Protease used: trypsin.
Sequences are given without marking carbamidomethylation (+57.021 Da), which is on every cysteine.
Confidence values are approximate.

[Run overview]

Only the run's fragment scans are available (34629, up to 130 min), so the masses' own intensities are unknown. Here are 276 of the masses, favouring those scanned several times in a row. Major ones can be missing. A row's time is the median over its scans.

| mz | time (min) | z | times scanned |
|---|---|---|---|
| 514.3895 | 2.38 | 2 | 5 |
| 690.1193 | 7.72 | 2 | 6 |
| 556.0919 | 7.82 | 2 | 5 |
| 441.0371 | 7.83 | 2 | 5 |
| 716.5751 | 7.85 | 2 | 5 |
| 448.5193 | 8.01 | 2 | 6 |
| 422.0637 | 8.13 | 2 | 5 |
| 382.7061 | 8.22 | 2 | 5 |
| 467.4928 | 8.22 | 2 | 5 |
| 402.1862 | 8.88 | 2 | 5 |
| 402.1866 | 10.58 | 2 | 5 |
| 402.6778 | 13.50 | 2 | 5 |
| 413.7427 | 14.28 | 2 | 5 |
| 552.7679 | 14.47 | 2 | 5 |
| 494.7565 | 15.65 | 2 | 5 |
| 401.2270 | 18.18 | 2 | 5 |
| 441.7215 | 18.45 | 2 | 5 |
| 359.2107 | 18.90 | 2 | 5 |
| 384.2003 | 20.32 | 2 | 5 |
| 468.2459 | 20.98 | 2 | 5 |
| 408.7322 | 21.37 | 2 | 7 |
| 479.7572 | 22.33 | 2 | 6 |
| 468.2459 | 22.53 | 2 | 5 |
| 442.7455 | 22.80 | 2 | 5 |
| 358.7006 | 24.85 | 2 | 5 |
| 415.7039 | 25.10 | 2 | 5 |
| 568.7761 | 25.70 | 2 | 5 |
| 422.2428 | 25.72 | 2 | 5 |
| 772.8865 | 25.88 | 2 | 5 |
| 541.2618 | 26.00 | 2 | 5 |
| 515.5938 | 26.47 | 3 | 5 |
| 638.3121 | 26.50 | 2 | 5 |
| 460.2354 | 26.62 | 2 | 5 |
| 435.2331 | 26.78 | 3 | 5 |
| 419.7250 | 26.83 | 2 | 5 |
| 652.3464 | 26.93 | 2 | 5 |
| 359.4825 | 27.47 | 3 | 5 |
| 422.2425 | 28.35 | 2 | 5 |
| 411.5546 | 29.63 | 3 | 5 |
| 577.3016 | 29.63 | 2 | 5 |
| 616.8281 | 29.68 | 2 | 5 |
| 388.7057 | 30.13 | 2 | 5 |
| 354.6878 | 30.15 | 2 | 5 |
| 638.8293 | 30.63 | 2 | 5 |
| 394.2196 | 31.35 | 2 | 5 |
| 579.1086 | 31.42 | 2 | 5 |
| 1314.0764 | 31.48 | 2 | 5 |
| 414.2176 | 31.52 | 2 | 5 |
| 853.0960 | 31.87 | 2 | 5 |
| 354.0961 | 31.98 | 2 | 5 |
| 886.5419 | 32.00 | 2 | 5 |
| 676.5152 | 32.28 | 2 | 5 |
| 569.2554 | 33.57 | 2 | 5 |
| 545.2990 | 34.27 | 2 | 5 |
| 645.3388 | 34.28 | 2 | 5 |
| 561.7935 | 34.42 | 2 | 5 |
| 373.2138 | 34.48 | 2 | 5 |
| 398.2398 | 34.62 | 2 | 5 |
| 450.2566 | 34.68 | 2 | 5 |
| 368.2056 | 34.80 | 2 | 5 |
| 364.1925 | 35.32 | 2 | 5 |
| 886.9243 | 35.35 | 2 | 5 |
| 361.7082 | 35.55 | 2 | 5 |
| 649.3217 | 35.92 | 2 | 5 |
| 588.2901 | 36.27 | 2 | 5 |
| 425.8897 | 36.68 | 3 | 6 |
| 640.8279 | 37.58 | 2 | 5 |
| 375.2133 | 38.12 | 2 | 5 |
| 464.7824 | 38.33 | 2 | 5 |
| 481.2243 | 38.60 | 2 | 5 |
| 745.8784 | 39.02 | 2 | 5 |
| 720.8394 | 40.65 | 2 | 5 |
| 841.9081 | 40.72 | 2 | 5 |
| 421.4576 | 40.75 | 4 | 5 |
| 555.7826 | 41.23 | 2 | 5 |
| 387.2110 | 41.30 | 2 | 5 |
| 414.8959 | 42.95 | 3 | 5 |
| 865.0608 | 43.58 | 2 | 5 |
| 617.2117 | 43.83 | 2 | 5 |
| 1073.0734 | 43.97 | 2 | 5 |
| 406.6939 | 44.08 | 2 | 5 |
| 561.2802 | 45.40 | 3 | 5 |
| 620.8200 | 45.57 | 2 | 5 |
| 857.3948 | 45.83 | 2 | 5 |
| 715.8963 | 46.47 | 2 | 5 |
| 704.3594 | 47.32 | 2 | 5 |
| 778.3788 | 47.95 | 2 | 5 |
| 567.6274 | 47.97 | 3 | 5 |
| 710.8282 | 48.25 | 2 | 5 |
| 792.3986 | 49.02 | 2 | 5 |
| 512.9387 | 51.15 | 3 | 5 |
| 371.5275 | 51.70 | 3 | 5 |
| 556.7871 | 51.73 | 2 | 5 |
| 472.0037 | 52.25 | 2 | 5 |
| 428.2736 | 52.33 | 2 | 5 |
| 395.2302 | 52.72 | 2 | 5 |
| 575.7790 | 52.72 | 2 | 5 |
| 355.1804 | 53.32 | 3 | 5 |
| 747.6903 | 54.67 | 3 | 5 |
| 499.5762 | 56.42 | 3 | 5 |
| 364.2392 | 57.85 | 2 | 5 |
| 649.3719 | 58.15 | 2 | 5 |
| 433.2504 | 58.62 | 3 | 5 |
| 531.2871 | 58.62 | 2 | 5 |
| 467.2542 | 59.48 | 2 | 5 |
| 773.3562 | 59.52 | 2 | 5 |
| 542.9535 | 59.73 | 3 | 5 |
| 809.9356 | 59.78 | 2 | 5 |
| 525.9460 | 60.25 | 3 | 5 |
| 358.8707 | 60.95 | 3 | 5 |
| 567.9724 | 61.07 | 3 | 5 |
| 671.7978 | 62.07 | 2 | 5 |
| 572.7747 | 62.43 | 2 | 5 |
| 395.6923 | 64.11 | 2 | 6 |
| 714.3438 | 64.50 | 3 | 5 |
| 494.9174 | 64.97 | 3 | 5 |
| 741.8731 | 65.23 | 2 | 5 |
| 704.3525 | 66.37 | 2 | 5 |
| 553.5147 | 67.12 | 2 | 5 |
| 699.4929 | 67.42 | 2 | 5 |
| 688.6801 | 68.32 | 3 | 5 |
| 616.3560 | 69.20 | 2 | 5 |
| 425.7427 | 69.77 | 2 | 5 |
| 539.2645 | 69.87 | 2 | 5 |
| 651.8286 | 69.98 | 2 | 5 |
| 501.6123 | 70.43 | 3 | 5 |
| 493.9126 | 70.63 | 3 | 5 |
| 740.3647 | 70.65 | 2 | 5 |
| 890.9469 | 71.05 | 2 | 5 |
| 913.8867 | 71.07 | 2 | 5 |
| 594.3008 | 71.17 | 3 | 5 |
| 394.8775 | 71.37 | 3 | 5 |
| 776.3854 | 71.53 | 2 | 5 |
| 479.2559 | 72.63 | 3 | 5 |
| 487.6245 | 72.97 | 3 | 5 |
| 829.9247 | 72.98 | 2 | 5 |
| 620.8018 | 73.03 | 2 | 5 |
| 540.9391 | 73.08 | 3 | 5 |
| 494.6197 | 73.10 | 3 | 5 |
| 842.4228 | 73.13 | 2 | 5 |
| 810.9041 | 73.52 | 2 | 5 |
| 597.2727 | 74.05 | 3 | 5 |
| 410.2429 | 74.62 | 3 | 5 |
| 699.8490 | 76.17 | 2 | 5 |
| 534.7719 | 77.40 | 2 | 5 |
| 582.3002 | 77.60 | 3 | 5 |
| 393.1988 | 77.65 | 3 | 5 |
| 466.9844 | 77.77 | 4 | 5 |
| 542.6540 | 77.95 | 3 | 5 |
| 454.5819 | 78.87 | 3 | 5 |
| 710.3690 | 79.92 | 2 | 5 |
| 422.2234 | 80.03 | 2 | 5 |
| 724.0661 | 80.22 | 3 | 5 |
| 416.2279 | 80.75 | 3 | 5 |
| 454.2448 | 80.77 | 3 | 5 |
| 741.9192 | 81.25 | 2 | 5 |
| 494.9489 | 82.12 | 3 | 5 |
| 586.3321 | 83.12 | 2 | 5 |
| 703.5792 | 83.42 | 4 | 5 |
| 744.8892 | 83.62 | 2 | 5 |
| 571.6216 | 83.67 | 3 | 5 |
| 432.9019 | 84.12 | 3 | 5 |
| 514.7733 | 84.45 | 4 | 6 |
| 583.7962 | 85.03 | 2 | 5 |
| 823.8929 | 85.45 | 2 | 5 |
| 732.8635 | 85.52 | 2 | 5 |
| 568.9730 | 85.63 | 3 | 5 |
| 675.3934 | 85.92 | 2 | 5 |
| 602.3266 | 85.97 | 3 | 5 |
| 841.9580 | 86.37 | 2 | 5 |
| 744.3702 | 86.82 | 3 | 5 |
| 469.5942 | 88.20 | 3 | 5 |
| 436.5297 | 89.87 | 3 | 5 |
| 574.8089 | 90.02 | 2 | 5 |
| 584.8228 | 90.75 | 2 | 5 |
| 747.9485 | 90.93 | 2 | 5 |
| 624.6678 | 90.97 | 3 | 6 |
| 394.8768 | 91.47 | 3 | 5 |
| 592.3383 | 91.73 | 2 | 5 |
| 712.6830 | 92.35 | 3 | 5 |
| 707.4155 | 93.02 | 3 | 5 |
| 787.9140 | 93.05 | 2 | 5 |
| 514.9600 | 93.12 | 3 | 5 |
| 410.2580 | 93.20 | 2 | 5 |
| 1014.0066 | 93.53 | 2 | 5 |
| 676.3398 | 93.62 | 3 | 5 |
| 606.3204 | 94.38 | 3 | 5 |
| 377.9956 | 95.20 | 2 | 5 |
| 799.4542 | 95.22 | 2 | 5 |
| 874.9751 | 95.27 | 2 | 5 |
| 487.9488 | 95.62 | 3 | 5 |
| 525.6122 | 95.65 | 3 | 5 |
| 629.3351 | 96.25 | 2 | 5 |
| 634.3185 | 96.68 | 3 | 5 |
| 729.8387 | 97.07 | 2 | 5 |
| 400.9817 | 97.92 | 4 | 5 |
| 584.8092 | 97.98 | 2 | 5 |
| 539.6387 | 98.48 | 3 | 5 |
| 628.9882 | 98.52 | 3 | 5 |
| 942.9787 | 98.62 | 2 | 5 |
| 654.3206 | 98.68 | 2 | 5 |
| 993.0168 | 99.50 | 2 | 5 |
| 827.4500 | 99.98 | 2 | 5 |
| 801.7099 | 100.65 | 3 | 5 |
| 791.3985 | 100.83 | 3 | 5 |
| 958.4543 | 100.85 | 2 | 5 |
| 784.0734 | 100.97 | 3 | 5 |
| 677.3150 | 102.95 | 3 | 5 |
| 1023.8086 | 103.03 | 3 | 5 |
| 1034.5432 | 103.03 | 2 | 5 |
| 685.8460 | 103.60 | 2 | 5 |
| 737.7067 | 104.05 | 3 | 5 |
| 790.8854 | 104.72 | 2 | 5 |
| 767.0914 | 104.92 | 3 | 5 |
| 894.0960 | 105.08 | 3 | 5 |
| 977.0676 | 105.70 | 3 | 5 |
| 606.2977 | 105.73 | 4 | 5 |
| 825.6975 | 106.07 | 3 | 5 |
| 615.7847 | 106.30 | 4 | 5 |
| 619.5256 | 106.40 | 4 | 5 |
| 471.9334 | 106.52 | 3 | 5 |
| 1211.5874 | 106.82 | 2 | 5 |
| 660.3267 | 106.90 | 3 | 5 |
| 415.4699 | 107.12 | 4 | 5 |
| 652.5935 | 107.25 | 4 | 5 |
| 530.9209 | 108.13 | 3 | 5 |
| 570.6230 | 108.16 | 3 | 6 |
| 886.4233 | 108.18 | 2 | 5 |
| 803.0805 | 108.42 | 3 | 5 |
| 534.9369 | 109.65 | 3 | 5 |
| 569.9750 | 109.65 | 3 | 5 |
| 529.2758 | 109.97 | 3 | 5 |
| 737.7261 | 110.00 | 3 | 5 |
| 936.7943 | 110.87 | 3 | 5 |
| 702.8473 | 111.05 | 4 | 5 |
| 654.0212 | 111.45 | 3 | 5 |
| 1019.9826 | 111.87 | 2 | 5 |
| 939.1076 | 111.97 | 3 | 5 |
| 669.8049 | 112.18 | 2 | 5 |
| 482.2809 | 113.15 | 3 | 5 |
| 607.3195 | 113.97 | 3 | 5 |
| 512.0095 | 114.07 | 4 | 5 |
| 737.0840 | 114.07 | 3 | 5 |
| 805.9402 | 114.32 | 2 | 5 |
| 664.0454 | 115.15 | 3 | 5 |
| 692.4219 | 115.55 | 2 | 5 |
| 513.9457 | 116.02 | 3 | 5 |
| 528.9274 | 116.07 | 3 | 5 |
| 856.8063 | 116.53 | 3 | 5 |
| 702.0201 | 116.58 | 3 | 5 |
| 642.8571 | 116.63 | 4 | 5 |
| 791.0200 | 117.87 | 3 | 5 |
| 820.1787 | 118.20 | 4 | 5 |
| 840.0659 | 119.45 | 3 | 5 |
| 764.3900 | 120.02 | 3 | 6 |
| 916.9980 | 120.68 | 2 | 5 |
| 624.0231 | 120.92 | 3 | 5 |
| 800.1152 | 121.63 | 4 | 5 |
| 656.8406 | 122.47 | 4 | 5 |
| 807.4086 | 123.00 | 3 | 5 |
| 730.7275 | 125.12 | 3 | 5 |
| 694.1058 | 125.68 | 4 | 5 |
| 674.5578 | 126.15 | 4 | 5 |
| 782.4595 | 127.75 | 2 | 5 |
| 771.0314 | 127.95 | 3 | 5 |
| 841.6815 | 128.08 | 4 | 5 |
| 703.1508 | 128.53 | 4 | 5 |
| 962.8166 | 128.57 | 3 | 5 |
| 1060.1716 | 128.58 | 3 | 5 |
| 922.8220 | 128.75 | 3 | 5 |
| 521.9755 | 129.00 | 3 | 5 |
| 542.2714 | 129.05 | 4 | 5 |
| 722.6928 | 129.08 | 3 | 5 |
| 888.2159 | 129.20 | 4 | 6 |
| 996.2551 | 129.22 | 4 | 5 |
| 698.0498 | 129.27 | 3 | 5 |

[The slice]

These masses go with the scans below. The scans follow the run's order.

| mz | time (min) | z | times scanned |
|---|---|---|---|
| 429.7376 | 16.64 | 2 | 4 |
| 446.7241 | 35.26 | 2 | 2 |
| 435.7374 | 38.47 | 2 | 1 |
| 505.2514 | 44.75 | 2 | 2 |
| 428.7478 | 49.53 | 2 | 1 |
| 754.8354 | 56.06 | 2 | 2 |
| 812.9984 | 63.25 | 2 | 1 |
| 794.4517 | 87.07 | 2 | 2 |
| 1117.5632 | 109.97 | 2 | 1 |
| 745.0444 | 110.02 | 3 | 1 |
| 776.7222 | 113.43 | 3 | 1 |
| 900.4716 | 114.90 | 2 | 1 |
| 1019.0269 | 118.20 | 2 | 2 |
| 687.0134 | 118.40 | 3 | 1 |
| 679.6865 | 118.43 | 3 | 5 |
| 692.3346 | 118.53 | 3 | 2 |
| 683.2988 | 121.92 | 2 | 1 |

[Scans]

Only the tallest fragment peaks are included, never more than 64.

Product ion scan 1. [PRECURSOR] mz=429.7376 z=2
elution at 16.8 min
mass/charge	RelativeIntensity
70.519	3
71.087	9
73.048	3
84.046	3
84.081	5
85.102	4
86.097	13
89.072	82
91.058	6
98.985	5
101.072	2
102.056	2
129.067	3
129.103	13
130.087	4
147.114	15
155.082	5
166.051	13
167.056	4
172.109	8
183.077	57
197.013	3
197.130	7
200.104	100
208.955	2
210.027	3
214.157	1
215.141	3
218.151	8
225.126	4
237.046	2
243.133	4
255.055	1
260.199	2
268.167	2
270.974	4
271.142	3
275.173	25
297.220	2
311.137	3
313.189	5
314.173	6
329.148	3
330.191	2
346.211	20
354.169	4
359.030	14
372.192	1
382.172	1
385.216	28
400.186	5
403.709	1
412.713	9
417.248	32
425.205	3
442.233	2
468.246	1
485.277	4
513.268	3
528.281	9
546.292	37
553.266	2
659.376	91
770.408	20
Fragment assignments: 147.114 (y1); 218.151 (y2); 275.173 (y3); 346.211 (y4); 417.248 (y5); 546.292 (y6); 659.376 (y7); 330.191 (y7++); 200.104 (b2); 313.189 (b3); 442.233 (b4); 513.268 (b5); 129.103 (y1-H2O); 130.087 (y1-NH3); 528.281 (y6-H2O); 770.408 (y8-NH3); 385.216 (y8-H2O++); 183.077 (b2-NH3); 425.205 (b4-NH3); 172.109 (a2); 485.277 (a5); 129.067 (internal-AG); 215.141 (internal-LE-CO); 225.126 (internal-LE-H2O); 243.133 (internal-LE); 271.142 (internal-AAGA); 314.173 (internal-LEA); 329.148 (internal-EAAG); 84.046 (imm(E-H2O)); 84.081 (imm(K-NH3)); 86.097 (imm(L/I)); 101.072 (imm(Q)); 102.056 (imm(E))
Candidates: {"AQLEAAGAK": 0.99}

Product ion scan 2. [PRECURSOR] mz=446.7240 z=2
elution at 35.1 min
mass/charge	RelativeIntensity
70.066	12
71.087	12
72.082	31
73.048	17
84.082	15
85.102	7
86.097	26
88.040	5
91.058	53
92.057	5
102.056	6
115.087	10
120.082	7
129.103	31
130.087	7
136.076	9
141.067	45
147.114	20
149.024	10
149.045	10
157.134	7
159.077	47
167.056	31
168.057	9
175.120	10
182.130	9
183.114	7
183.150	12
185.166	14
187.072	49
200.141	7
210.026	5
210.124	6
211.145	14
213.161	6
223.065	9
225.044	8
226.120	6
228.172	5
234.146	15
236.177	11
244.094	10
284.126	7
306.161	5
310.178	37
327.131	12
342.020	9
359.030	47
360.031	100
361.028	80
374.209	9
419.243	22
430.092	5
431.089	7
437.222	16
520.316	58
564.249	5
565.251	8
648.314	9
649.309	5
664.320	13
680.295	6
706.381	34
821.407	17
Fragment assignments: 147.114 (y1); 310.178 (y2); 520.316 (y4); 706.381 (y6); 821.407 (y7); 187.072 (b2); 244.094 (b3); 129.103 (y1-H2O); 130.087 (y1-NH3); 159.077 (a2); 284.126 (internal-GEP); 374.209 (internal-PIY); 70.066 (imm(P)); 84.082 (imm(K-NH3)); 86.097 (imm(L/I)); 88.040 (imm(D)); 102.056 (imm(E)); 136.076 (imm(Y))
Candidates: {"ADGEPIYK": 0.99}

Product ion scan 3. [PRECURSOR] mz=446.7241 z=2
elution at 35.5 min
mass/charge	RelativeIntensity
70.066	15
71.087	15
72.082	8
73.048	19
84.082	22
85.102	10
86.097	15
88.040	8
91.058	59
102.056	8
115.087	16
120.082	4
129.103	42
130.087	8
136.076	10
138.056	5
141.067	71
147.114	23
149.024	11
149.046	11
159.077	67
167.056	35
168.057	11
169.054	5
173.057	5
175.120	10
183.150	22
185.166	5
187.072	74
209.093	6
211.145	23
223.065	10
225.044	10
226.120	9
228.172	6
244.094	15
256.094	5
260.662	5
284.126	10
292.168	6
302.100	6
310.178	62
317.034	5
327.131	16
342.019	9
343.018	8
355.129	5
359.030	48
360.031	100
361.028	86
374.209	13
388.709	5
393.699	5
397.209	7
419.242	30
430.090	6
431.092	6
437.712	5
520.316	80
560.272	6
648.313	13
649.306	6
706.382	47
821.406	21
The same precursor as scan 2 and at about the same time. The peaks in common include that scan's b2, b3, y1, y2, y4, y6 and y7.
Fragment assignments: 147.114 (y1); 310.178 (y2); 520.316 (y4); 260.662 (y4++); 706.382 (y6); 821.406 (y7); 187.072 (b2); 244.094 (b3); 129.103 (y1-H2O); 130.087 (y1-NH3); 292.168 (y2-H2O); 355.129 (b4-H2O); 159.077 (a2); 284.126 (internal-GEP); 302.100 (internal-DGE); 374.209 (internal-PIY); 397.209 (internal-GEPI); 70.066 (imm(P)); 84.082 (imm(K-NH3)); 86.097 (imm(L/I)); 88.040 (imm(D)); 102.056 (imm(E)); 136.076 (imm(Y))
Candidates: {"ADGEPIYK": 0.99}

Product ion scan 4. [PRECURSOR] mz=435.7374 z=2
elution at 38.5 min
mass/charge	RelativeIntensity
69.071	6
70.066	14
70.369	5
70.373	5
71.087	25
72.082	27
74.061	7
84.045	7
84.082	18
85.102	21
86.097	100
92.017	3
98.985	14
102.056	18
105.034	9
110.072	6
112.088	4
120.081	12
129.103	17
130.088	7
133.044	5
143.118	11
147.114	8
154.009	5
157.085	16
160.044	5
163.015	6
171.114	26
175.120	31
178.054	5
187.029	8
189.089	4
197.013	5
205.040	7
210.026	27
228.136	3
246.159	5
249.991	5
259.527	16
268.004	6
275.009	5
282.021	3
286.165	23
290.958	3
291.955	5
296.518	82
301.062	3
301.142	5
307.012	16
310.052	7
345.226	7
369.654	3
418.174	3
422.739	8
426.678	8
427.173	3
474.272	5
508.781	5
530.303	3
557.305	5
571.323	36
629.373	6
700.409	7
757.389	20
Fragment assignments: 175.120 (y1); 246.159 (y2); 345.226 (y3); 474.272 (y4); 571.323 (y5); 286.165 (y5++); 757.389 (y7); 171.114 (b2); 143.118 (a2); 70.066 (imm(P)); 72.082 (imm(V)); 84.045 (imm(E-H2O)); 86.097 (imm(L/I)); 102.056 (imm(E)); 112.088 (imm(R-NH3))
Candidates: {"IGEPEVAR": 0.99}

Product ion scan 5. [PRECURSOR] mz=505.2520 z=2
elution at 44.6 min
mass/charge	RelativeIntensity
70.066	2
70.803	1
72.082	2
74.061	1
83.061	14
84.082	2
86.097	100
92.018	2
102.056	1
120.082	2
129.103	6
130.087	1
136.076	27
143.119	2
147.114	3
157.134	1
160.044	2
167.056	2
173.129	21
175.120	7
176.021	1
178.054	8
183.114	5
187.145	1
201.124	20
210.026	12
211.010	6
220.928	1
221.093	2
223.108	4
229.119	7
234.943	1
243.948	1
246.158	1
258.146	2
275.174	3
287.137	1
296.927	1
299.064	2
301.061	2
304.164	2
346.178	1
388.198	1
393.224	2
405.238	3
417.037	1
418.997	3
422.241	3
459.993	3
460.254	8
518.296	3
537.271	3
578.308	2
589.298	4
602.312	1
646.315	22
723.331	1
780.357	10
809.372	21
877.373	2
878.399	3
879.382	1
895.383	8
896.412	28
Fragment assignments: 175.120 (y1); 304.164 (y2); 460.254 (y4); 589.298 (y5); 646.315 (y6); 896.412 (y8); 201.124 (b2); 287.137 (y2-NH3); 878.399 (y8-H2O); 879.382 (y8-NH3); 183.114 (b2-H2O); 346.178 (b3-H2O); 173.129 (a2); 221.093 (internal-YG); 229.119 (internal-VE); 72.082 (imm(V)); 86.097 (imm(L/I)); 102.056 (imm(E)); 136.076 (imm(Y))
Candidates: {"ISYGEGVER": 0.99}

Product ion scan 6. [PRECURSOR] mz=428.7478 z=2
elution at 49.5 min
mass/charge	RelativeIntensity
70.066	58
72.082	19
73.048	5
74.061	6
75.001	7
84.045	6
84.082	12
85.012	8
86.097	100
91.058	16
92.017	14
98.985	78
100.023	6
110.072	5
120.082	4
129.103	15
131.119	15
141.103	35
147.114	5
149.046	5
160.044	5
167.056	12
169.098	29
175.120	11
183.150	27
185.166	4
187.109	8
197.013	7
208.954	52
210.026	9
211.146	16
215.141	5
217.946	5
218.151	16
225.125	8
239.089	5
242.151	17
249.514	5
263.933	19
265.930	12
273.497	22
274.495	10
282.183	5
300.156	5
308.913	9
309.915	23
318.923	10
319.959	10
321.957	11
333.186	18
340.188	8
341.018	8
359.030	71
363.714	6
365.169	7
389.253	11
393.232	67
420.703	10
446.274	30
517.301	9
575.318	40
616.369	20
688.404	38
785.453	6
Fragment assignments: 175.120 (y1); 333.186 (y3); 446.274 (y4); 575.318 (y5); 688.404 (y6); 785.453 (y7); 393.232 (y7++); 169.098 (b2); 282.183 (b3); 141.103 (a2); 300.156 (internal-ELG); 340.188 (internal-PLE); 70.066 (imm(P)); 74.061 (imm(T)); 84.045 (imm(E-H2O)); 86.097 (imm(L/I))
Candidates: {"APLELGTR": 0.99}

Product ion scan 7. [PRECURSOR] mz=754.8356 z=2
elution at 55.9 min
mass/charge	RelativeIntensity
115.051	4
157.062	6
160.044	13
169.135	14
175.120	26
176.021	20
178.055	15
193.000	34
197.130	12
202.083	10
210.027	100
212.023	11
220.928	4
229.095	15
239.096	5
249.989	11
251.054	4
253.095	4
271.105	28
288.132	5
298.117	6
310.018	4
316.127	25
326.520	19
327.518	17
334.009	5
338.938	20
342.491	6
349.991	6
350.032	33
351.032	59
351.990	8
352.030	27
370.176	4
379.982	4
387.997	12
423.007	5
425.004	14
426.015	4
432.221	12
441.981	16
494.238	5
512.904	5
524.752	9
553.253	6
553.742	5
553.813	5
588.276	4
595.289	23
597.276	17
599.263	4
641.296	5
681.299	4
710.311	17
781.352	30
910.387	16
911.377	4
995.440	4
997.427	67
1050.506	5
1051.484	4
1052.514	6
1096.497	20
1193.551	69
Fragment assignments: 175.120 (y1); 432.221 (y4); 595.289 (y5); 710.311 (y6); 781.352 (y7); 910.387 (y8); 997.427 (y9); 1096.497 (y10); 1193.551 (y11); 597.276 (y11++); 115.051 (b2); 229.095 (b3); 316.127 (b4); 588.276 (y11-H2O++); 298.117 (b4-H2O); 494.238 (b6-H2O); 288.132 (a4)
Candidates: {"GGNSPVSEADYAADR": 0.99}

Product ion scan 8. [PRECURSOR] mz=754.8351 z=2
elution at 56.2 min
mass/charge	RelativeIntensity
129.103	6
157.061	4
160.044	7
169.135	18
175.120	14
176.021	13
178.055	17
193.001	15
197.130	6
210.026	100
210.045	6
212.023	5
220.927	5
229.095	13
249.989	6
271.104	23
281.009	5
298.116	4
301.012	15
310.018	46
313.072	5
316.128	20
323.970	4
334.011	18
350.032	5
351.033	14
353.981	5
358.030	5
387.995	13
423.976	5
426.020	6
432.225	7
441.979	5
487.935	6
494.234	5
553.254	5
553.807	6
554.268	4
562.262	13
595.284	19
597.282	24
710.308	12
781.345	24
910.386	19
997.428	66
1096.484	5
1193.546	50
Same precursor as scan 7 and at about the same time. Recurring here: scan 7's y5, y6, y7, y8, y9, y10, y11 and y11++.
Fragment assignments: 175.120 (y1); 432.225 (y4); 595.284 (y5); 710.308 (y6); 781.345 (y7); 910.386 (y8); 997.428 (y9); 1096.484 (y10); 1193.546 (y11); 597.282 (y11++); 229.095 (b3); 316.128 (b4); 298.116 (b4-H2O); 494.234 (b6-H2O); 169.135 (internal-PV-CO); 197.130 (internal-PV)
Candidates: {"GGNSPVSEADYAADR": 0.99}

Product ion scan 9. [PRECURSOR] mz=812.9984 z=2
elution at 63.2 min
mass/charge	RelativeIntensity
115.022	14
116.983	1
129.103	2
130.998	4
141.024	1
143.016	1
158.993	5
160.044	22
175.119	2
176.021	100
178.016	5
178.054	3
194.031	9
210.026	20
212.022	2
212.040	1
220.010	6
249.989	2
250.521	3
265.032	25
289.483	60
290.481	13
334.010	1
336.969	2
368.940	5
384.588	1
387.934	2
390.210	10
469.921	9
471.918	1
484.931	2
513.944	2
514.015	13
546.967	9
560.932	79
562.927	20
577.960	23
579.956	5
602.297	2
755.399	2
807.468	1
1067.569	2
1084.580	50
Fragment assignments: none
Candidates: unidentified

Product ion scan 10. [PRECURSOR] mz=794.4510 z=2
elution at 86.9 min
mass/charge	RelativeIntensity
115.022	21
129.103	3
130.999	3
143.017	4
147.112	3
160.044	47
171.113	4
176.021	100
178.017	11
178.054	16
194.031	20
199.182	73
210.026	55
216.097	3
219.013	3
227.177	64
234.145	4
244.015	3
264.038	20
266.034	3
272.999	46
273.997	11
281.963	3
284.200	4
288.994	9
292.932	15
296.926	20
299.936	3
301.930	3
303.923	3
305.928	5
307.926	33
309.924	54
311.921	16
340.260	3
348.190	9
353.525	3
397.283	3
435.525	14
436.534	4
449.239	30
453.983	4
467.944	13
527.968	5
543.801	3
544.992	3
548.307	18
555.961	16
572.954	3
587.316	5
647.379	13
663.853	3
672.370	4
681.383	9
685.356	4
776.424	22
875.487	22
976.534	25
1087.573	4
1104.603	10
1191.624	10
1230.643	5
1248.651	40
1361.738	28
Fragment assignments: 147.112 (y1); 234.145 (y2); 348.190 (y3); 449.239 (y4); 548.307 (y5); 647.379 (y6); 776.424 (y7); 875.487 (y8); 976.534 (y9); 1104.603 (y10); 1191.624 (y11); 1248.651 (y12); 1361.738 (y13); 681.383 (y13++); 227.177 (b2); 340.260 (b3); 397.283 (b4); 129.103 (y1-H2O); 1087.573 (y10-NH3); 543.801 (y10-H2O++); 587.316 (y11-H2O++); 1230.643 (y12-H2O); 672.370 (y13-H2O++); 199.182 (a2); 284.200 (internal-ILG)
Candidates: {"LILGSQTVEVVTNSK": 0.99}

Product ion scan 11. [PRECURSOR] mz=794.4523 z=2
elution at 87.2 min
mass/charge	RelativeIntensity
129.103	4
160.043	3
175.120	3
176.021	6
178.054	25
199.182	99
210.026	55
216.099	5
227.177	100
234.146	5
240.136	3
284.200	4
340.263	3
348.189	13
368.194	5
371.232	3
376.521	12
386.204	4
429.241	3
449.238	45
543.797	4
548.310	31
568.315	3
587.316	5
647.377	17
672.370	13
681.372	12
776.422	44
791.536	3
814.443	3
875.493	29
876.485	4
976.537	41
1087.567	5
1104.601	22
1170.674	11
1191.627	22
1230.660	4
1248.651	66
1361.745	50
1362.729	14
Same precursor as scan 10 and at about the same time. Recurring here: that scan's y7, y8, y9, y10, y11, y12, y13 and y13++.
Fragment assignments: 234.146 (y2); 348.189 (y3); 449.238 (y4); 548.310 (y5); 647.377 (y6); 776.422 (y7); 875.493 (y8); 976.537 (y9); 1104.601 (y10); 1191.627 (y11); 1248.651 (y12); 1361.745 (y13); 681.372 (y13++); 227.177 (b2); 340.263 (b3); 129.103 (y1-H2O); 429.241 (y8-H2O++); 1087.567 (y10-NH3); 543.797 (y10-H2O++); 587.316 (y11-H2O++); 672.370 (y13-H2O++); 199.182 (a2); 216.099 (internal-SQ); 284.200 (internal-ILG); 371.232 (internal-ILGS); 386.204 (internal-LGSQ)
Candidates: {"LILGSQTVEVVTNSK": 0.99}

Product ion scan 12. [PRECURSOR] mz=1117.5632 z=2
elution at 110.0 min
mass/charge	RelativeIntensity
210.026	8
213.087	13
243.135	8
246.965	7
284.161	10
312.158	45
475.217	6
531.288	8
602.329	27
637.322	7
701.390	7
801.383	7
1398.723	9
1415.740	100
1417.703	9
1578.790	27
Fragment assignments: 531.288 (y5); 602.329 (y6); 701.390 (y7); 1415.740 (y14); 1578.790 (y15); 243.135 (b2); 1398.723 (y14-NH3); 637.322 (b6-H2O); 213.087 (internal-PD); 312.158 (internal-PDV); 475.217 (internal-PDVY)
Candidates: {"ELTPDVYPMTSNALVAAANQK selected as M+1": 0.90}

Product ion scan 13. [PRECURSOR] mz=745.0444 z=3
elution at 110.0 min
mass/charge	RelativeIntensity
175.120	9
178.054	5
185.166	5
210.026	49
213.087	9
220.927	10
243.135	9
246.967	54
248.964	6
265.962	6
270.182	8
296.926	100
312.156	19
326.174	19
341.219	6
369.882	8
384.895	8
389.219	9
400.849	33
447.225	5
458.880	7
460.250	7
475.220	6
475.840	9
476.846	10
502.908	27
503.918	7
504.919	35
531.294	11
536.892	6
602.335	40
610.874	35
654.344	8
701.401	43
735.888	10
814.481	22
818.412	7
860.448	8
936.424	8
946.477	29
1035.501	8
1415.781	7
Fragment assignments: 389.219 (y3); 460.250 (y4); 531.294 (y5); 602.335 (y6); 701.401 (y7); 814.481 (y8); 243.135 (b2); 818.412 (b7); 326.174 (b3-H2O); 312.156 (internal-PDV); 475.220 (internal-PDVY)
Candidates: {"ELTPDVYPMTSNALVAAANQK": 0.90}

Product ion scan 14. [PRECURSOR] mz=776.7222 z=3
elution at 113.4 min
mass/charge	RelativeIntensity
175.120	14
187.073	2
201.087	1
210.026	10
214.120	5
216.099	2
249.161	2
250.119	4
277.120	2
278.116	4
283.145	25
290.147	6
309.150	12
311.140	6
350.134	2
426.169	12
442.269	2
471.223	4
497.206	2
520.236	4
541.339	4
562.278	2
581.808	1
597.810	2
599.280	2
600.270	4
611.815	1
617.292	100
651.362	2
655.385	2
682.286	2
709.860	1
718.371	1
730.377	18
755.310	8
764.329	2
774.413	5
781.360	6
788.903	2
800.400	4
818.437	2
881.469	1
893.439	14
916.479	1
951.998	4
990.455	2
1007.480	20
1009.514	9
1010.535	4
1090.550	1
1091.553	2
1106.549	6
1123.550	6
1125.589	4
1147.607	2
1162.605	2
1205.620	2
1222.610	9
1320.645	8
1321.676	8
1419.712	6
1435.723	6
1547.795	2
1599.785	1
Fragment assignments: 175.120 (y1); 290.147 (y2); 520.236 (y4); 617.292 (y5); 309.150 (y5++); 730.377 (y6); 893.439 (y7); 1007.480 (y8); 1106.549 (y9); 1205.620 (y10); 1320.645 (y11); 1419.712 (y12); 1547.795 (y13); 774.413 (y13++); 916.479 (y16++); 951.998 (y17++); 1009.514 (y18++); 311.140 (b2); 426.169 (b3); 497.206 (b4); 682.286 (b6); 781.360 (b7); 1123.550 (b10); 562.278 (b10++); 1222.610 (b11); 611.815 (b11++); 1321.676 (b12); 1435.723 (b13); 718.371 (b13++); 599.280 (y5-H2O); 600.270 (y5-NH3); 990.455 (y8-NH3); 764.329 (b7-NH3); 709.860 (b13-NH3++); 283.145 (a2); 187.073 (internal-DA); 214.120 (internal-NV); 250.119 (internal-NY-CO); 278.116 (internal-NY); 350.134 (internal-YDA); 442.269 (internal-VKVD)
Candidates: {"FYDAANVKVDVVNYIPTEDR": 0.99}

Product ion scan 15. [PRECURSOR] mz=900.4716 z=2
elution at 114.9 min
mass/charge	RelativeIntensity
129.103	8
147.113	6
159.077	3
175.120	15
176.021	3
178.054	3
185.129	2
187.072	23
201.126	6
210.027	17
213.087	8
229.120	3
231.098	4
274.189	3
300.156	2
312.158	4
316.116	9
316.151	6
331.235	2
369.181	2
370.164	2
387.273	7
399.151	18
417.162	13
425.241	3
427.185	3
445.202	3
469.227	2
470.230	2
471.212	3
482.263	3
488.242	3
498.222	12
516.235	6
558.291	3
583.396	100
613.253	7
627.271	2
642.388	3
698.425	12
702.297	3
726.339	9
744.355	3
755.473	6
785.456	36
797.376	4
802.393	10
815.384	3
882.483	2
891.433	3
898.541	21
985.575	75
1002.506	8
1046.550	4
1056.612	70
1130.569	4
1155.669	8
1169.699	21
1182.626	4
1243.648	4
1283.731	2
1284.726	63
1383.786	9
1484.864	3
Fragment assignments: 175.120 (y1); 274.189 (y2); 387.273 (y3); 583.396 (y5); 698.425 (y6); 785.456 (y7); 898.541 (y8); 985.575 (y9); 1056.612 (y10); 1169.699 (y11); 1284.726 (y12); 1383.786 (y13); 187.072 (b2); 316.116 (b3); 417.162 (b4); 516.235 (b5); 815.384 (b8); 399.151 (b4-H2O); 498.222 (b5-H2O); 613.253 (b6-H2O); 726.339 (b7-H2O); 797.376 (b8-H2O); 159.077 (a2); 488.242 (a5); 185.129 (internal-LA); 201.126 (internal-TV); 213.087 (internal-DP); 229.120 (internal-DL); 231.098 (internal-ET); 300.156 (internal-DLA); 312.158 (internal-DPV); 316.151 (internal-TVD); 425.241 (internal-DPVL)
Candidates: {"GEETVDLASLSDPVLVR": 0.99}

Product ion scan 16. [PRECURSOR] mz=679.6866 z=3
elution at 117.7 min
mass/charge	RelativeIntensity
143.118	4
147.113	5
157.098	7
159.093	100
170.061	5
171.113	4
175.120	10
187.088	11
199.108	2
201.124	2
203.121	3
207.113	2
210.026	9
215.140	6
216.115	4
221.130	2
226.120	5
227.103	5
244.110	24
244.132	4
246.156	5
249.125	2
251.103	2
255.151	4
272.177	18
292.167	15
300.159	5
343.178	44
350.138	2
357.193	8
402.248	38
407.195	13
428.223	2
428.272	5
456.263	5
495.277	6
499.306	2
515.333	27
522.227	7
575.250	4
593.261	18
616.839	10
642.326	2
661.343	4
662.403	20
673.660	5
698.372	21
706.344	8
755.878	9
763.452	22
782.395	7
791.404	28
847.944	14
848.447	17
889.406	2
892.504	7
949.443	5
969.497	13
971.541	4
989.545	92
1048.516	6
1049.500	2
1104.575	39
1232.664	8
Fragment assignments: 175.120 (y1); 246.156 (y2); 402.248 (y4); 515.333 (y5); 662.403 (y6); 763.452 (y7); 989.545 (y9); 495.277 (y9++); 1104.575 (y10); 1232.664 (y11); 616.839 (y11++); 698.372 (y12++); 755.878 (y13++); 791.404 (y14++); 847.944 (y15++); 969.497 (y17++); 157.098 (b2); 343.178 (b3); 456.263 (b4); 642.326 (b6); 1048.516 (b9); 971.541 (y9-H2O); 782.395 (y14-H2O++); 143.118 (internal-LG-CO); 171.113 (internal-LG); 199.108 (internal-PE-CO); 216.115 (internal-GW-CO); 221.130 (internal-TF-CO); 227.103 (internal-PE); 244.110 (internal-GW); 244.132 (internal-KD); 249.125 (internal-TF); 292.167 (internal-YK); 300.159 (internal-IAD); 350.138 (internal-ADY); 357.193 (internal-GWI); 407.195 (internal-DYK); 522.227 (internal-DYKD); 159.093 (imm(W)); 848.447 (y15++ M+1)
Candidates: {"VGWIADYKDPETFLGVAR": 0.99}

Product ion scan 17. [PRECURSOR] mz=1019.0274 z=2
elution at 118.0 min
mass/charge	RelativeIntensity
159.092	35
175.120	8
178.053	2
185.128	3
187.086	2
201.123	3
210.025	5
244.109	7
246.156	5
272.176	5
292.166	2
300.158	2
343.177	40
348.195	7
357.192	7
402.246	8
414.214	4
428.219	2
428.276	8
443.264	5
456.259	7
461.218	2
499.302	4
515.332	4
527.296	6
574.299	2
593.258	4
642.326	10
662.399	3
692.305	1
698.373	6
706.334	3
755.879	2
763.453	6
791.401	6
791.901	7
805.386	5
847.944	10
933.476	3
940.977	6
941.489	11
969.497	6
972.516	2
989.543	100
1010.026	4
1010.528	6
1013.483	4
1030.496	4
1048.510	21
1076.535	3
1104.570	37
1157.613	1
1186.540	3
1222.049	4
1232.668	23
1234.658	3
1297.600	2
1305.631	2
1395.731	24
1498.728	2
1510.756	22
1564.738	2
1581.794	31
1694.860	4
Same neutral mass as scan 16, in a different charge state and at about the same time. The peaks in common include that scan's y9, y10, y11, y12++, y13++, y14++, y15++ and y17++.
Fragment assignments: 175.120 (y1); 246.156 (y2); 402.246 (y4); 515.332 (y5); 662.399 (y6); 763.453 (y7); 989.543 (y9); 1104.570 (y10); 1232.668 (y11); 1395.731 (y12); 698.373 (y12++); 1510.756 (y13); 755.879 (y13++); 1581.794 (y14); 791.401 (y14++); 1694.860 (y15); 847.944 (y15++); 940.977 (y16++); 969.497 (y17++); 343.177 (b3); 456.259 (b4); 527.296 (b5); 642.326 (b6); 805.386 (b7); 933.476 (b8); 1048.510 (b9); 972.516 (y9-NH3); 1030.496 (b9-H2O); 499.302 (a5); 1010.026 (prec-H2O++); 1010.528 (prec-NH3++); 185.128 (internal-IA); 244.109 (internal-GW); 292.166 (internal-YK); 300.158 (internal-IAD); 357.192 (internal-GWI); 159.092 (imm(W)); 791.901 (y14++ M+1)
Candidates: {"VGWIADYKDPETFLGVAR": 0.99}

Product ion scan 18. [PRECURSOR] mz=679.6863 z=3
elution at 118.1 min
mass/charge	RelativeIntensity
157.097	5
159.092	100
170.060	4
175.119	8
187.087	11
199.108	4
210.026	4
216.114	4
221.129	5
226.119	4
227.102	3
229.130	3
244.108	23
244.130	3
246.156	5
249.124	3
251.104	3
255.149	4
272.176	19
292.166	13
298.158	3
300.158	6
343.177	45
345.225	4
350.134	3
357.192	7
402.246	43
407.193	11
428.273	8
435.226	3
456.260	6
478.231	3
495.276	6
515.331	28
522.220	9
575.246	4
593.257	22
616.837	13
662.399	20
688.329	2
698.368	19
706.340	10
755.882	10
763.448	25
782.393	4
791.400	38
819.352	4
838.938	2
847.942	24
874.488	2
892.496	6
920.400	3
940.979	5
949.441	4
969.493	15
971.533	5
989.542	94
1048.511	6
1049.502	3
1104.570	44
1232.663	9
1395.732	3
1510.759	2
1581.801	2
The same precursor as scan 16 and at about the same time. Shared peaks include that scan's y10, y11, y11++, y12++, y13++, y14++, y15++ and y17++.
Fragment assignments: 175.119 (y1); 246.156 (y2); 345.225 (y3); 402.246 (y4); 515.331 (y5); 662.399 (y6); 763.448 (y7); 892.496 (y8); 989.542 (y9); 495.276 (y9++); 1104.570 (y10); 1232.663 (y11); 616.837 (y11++); 1395.732 (y12); 698.368 (y12++); 1510.759 (y13); 755.882 (y13++); 1581.801 (y14); 791.400 (y14++); 847.942 (y15++); 940.979 (y16++); 969.493 (y17++); 157.097 (b2); 343.177 (b3); 456.260 (b4); 1048.511 (b9); 688.329 (b12++); 229.130 (y2-NH3); 874.488 (y8-H2O); 971.533 (y9-H2O); 782.393 (y14-H2O++); 838.938 (y15-H2O++); 199.108 (internal-PE-CO); 216.114 (internal-GW-CO); 221.129 (internal-TF-CO); 227.102 (internal-PE); 244.108 (internal-GW); 244.130 (internal-KD); 249.124 (internal-TF); 292.166 (internal-YK); 300.158 (internal-IAD); 350.134 (internal-ADY); 357.192 (internal-GWI); 407.193 (internal-DYK); 478.231 (internal-ADYK); 522.220 (internal-DYKD); 159.092 (imm(W))
Candidates: {"VGWIADYKDPETFLGVAR": 0.99}

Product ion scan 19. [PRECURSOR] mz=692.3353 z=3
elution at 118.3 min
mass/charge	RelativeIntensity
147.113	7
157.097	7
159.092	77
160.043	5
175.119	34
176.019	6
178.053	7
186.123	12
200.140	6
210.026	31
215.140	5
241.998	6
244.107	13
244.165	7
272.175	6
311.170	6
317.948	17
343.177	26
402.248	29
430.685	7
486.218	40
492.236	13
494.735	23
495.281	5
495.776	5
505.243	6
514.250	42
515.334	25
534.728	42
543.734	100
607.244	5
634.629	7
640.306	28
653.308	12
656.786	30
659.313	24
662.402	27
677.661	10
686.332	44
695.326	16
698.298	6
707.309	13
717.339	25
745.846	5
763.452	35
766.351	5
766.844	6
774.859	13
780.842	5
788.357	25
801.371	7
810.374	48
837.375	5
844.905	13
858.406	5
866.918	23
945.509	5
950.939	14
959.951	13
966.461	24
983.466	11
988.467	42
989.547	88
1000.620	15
Relative to scan 17, this peptide measures about 37.94 Da heavier. Recurring here: that scan's b3, y1, y4, y5, y6, y7 and y9. Moved by the same mass, divided by the ion's charge: scan 17's y13++ to 774.859, y14++ to 810.374, y15++ to 866.918, y16++ to 959.951, y17++ to 988.467.
Fragment assignments: 175.119 (y1); 402.248 (y4); 515.334 (y5); 662.402 (y6); 763.452 (y7); 989.547 (y9); 495.281 (y9++); 774.859 (y13++); 810.374 (y14++); 866.918 (y15++); 959.951 (y16++); 640.306 (y16+++); 988.467 (y17++); 659.313 (y17+++); 157.097 (b2); 343.177 (b3); 486.218 (b8++); 543.734 (b9++); 656.786 (b11++); 707.309 (b12++); 780.842 (b13++); 837.375 (b14++); 950.939 (b17++); 766.351 (y13-NH3++); 801.371 (y14-H2O++); 858.406 (y15-NH3++); 534.728 (b9-H2O++); 698.298 (b12-H2O++); 686.332 (prec-H2O+++); 244.107 (internal-GW); 159.092 (imm(W))
Candidates: {"VGWIADYKDPETFLGVAR and a calcium ion in place of two protons (+37.947 Da), position not fixed by the fragments": 0.90}

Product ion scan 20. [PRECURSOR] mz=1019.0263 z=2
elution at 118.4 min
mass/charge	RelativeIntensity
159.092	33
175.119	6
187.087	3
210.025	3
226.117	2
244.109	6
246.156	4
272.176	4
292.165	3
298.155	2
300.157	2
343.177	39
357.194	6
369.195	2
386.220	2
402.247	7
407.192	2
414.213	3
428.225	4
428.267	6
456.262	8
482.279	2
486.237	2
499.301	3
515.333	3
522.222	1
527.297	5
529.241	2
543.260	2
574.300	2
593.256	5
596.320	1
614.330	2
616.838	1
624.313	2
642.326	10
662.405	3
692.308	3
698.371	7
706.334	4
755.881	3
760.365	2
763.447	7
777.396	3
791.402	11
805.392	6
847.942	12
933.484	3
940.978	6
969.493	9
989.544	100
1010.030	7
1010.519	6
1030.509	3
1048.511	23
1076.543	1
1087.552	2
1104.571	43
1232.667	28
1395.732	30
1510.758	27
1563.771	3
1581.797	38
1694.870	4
The same neutral mass as scan 16, at another charge. The peaks in common include that scan's y10, y11, y11++, y12++, y13++, y14++, y15++ and y17++.
Fragment assignments: 175.119 (y1); 246.156 (y2); 402.247 (y4); 515.333 (y5); 662.405 (y6); 763.447 (y7); 989.544 (y9); 1104.571 (y10); 1232.667 (y11); 616.838 (y11++); 1395.732 (y12); 698.371 (y12++); 1510.758 (y13); 755.881 (y13++); 1581.797 (y14); 791.402 (y14++); 1694.870 (y15); 847.942 (y15++); 940.978 (y16++); 969.493 (y17++); 343.177 (b3); 456.262 (b4); 527.297 (b5); 642.326 (b6); 805.392 (b7); 933.484 (b8); 1048.511 (b9); 1087.552 (y10-NH3); 1563.771 (y14-H2O); 624.313 (b6-H2O); 1030.509 (b9-H2O); 428.267 (a4); 499.301 (a5); 614.330 (a6); 777.396 (a7); 1010.030 (prec-H2O++); 1010.519 (prec-NH3++); 244.109 (internal-GW); 292.165 (internal-YK); 300.157 (internal-IAD); 357.194 (internal-GWI); 407.192 (internal-DYK); 486.237 (internal-WIAD); 522.222 (internal-DYKD); 159.092 (imm(W))
Candidates: {"VGWIADYKDPETFLGVAR": 0.99}

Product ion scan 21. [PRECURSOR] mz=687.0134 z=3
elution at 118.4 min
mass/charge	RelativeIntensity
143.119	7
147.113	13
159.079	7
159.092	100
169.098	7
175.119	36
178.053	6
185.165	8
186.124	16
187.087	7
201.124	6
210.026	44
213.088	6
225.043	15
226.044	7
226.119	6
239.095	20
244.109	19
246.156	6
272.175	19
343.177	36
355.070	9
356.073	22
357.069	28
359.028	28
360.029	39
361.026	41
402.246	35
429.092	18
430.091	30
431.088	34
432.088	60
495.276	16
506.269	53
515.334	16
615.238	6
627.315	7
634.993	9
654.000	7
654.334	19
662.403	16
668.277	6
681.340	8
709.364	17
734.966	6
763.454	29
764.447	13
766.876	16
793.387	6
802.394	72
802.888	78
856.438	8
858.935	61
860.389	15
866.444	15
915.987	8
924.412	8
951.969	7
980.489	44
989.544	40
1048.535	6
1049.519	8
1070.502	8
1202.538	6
Relative to scan 17, the neutral mass is about 21.98 Da heavier. Shared peaks include that scan's b3, y1, y2, y4, y5, y6, y7 and y9. Moved by the same mass, divided by the ion's charge: that scan's b9 to 1070.502, y12++ to 709.364, y13++ to 766.876, y14++ to 802.394, y15++ to 858.935.
Fragment assignments: 175.119 (y1); 246.156 (y2); 402.246 (y4); 515.334 (y5); 662.403 (y6); 763.454 (y7); 989.544 (y9); 495.276 (y9++); 709.364 (y12++); 766.876 (y13++); 802.394 (y14++); 858.935 (y15++); 951.969 (y16++); 980.489 (y17++); 343.177 (b3); 1070.502 (b9); 793.387 (y14-H2O++); 681.340 (prec-NH3+++); 244.109 (internal-GW); 159.092 (imm(W))
Candidates: {"VGWIADYKDPETFLGVAR plus a sodium ion in place of a proton (+21.982 Da), site not determined": 0.90}

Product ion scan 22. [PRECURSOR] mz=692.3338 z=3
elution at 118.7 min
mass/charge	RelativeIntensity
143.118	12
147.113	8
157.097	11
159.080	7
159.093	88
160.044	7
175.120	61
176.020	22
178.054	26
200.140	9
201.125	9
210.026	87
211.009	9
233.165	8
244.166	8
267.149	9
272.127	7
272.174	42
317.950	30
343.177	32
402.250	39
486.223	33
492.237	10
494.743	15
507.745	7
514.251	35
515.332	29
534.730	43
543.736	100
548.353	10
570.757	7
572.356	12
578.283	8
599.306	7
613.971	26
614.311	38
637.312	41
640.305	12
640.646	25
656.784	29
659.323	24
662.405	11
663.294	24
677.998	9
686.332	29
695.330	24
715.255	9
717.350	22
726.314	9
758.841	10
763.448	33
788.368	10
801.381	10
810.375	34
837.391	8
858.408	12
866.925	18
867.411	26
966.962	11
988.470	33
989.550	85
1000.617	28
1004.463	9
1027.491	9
The same precursor as scan 19 and at about the same time. A modification may sit on another residue here, which would move the fragments between the two sites. Recurring here: that scan's y4, y5, y6, y7, y9, y14++, y15++ and y17++.
Fragment assignments: 175.120 (y1); 402.250 (y4); 515.332 (y5); 662.405 (y6); 763.448 (y7); 989.550 (y9); 717.350 (y12++); 810.375 (y14++); 866.925 (y15++); 578.283 (y15+++); 988.470 (y17++); 157.097 (b2); 343.177 (b3); 543.736 (b9++); 656.784 (b11++); 837.391 (b14++); 801.381 (y14-H2O++); 858.408 (y15-NH3++); 534.730 (b9-H2O++); 686.332 (prec-H2O+++); 159.093 (imm(W))
Candidates: {"VGWIADYKDPETFLGVAR + a calcium ion in place of two protons (+37.947 Da) (site open)": 0.90}

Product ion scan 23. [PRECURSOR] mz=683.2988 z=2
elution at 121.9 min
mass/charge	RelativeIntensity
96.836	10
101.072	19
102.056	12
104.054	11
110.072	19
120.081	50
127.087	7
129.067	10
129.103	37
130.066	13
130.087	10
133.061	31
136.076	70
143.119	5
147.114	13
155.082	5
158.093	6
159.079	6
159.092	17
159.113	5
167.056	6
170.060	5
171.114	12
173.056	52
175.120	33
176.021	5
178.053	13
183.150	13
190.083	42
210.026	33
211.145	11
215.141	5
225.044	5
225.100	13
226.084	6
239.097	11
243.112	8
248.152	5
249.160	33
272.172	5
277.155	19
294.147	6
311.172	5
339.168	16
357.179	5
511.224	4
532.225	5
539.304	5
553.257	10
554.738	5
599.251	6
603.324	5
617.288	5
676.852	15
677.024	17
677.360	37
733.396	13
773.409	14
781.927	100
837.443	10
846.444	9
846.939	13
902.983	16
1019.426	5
Fragment assignments: none
Candidates: no peptide assigned

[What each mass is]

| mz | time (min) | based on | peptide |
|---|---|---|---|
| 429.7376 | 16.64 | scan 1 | AQLEAAGAK |
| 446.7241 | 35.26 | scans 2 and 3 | ADGEPIYK |
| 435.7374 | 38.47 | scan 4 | IGEPEVAR |
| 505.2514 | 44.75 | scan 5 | ISYGEGVER |
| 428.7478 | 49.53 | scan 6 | APLELGTR |
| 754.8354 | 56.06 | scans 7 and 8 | GGNSPVSEADYAADR |
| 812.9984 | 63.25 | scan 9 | unassigned |
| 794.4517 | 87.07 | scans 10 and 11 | LILGSQTVEVVTNSK |
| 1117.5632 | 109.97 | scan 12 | ELTPDVYPMTSNALVAAANQK selected as M+1 |
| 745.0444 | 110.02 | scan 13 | ELTPDVYPMTSNALVAAANQK |
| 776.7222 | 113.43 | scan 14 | FYDAANVKVDVVNYIPTEDR |
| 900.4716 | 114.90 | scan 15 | GEETVDLASLSDPVLVR |
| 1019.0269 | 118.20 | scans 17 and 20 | VGWIADYKDPETFLGVAR |
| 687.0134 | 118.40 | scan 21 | VGWIADYKDPETFLGVAR plus a sodium ion in place of a proton (+21.982 Da), site not determined |
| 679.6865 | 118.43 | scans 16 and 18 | VGWIADYKDPETFLGVAR |
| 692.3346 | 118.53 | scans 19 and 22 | VGWIADYKDPETFLGVAR with a calcium ion in place of two protons (+37.947 Da) (unlocalised) |
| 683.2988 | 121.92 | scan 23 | unassigned |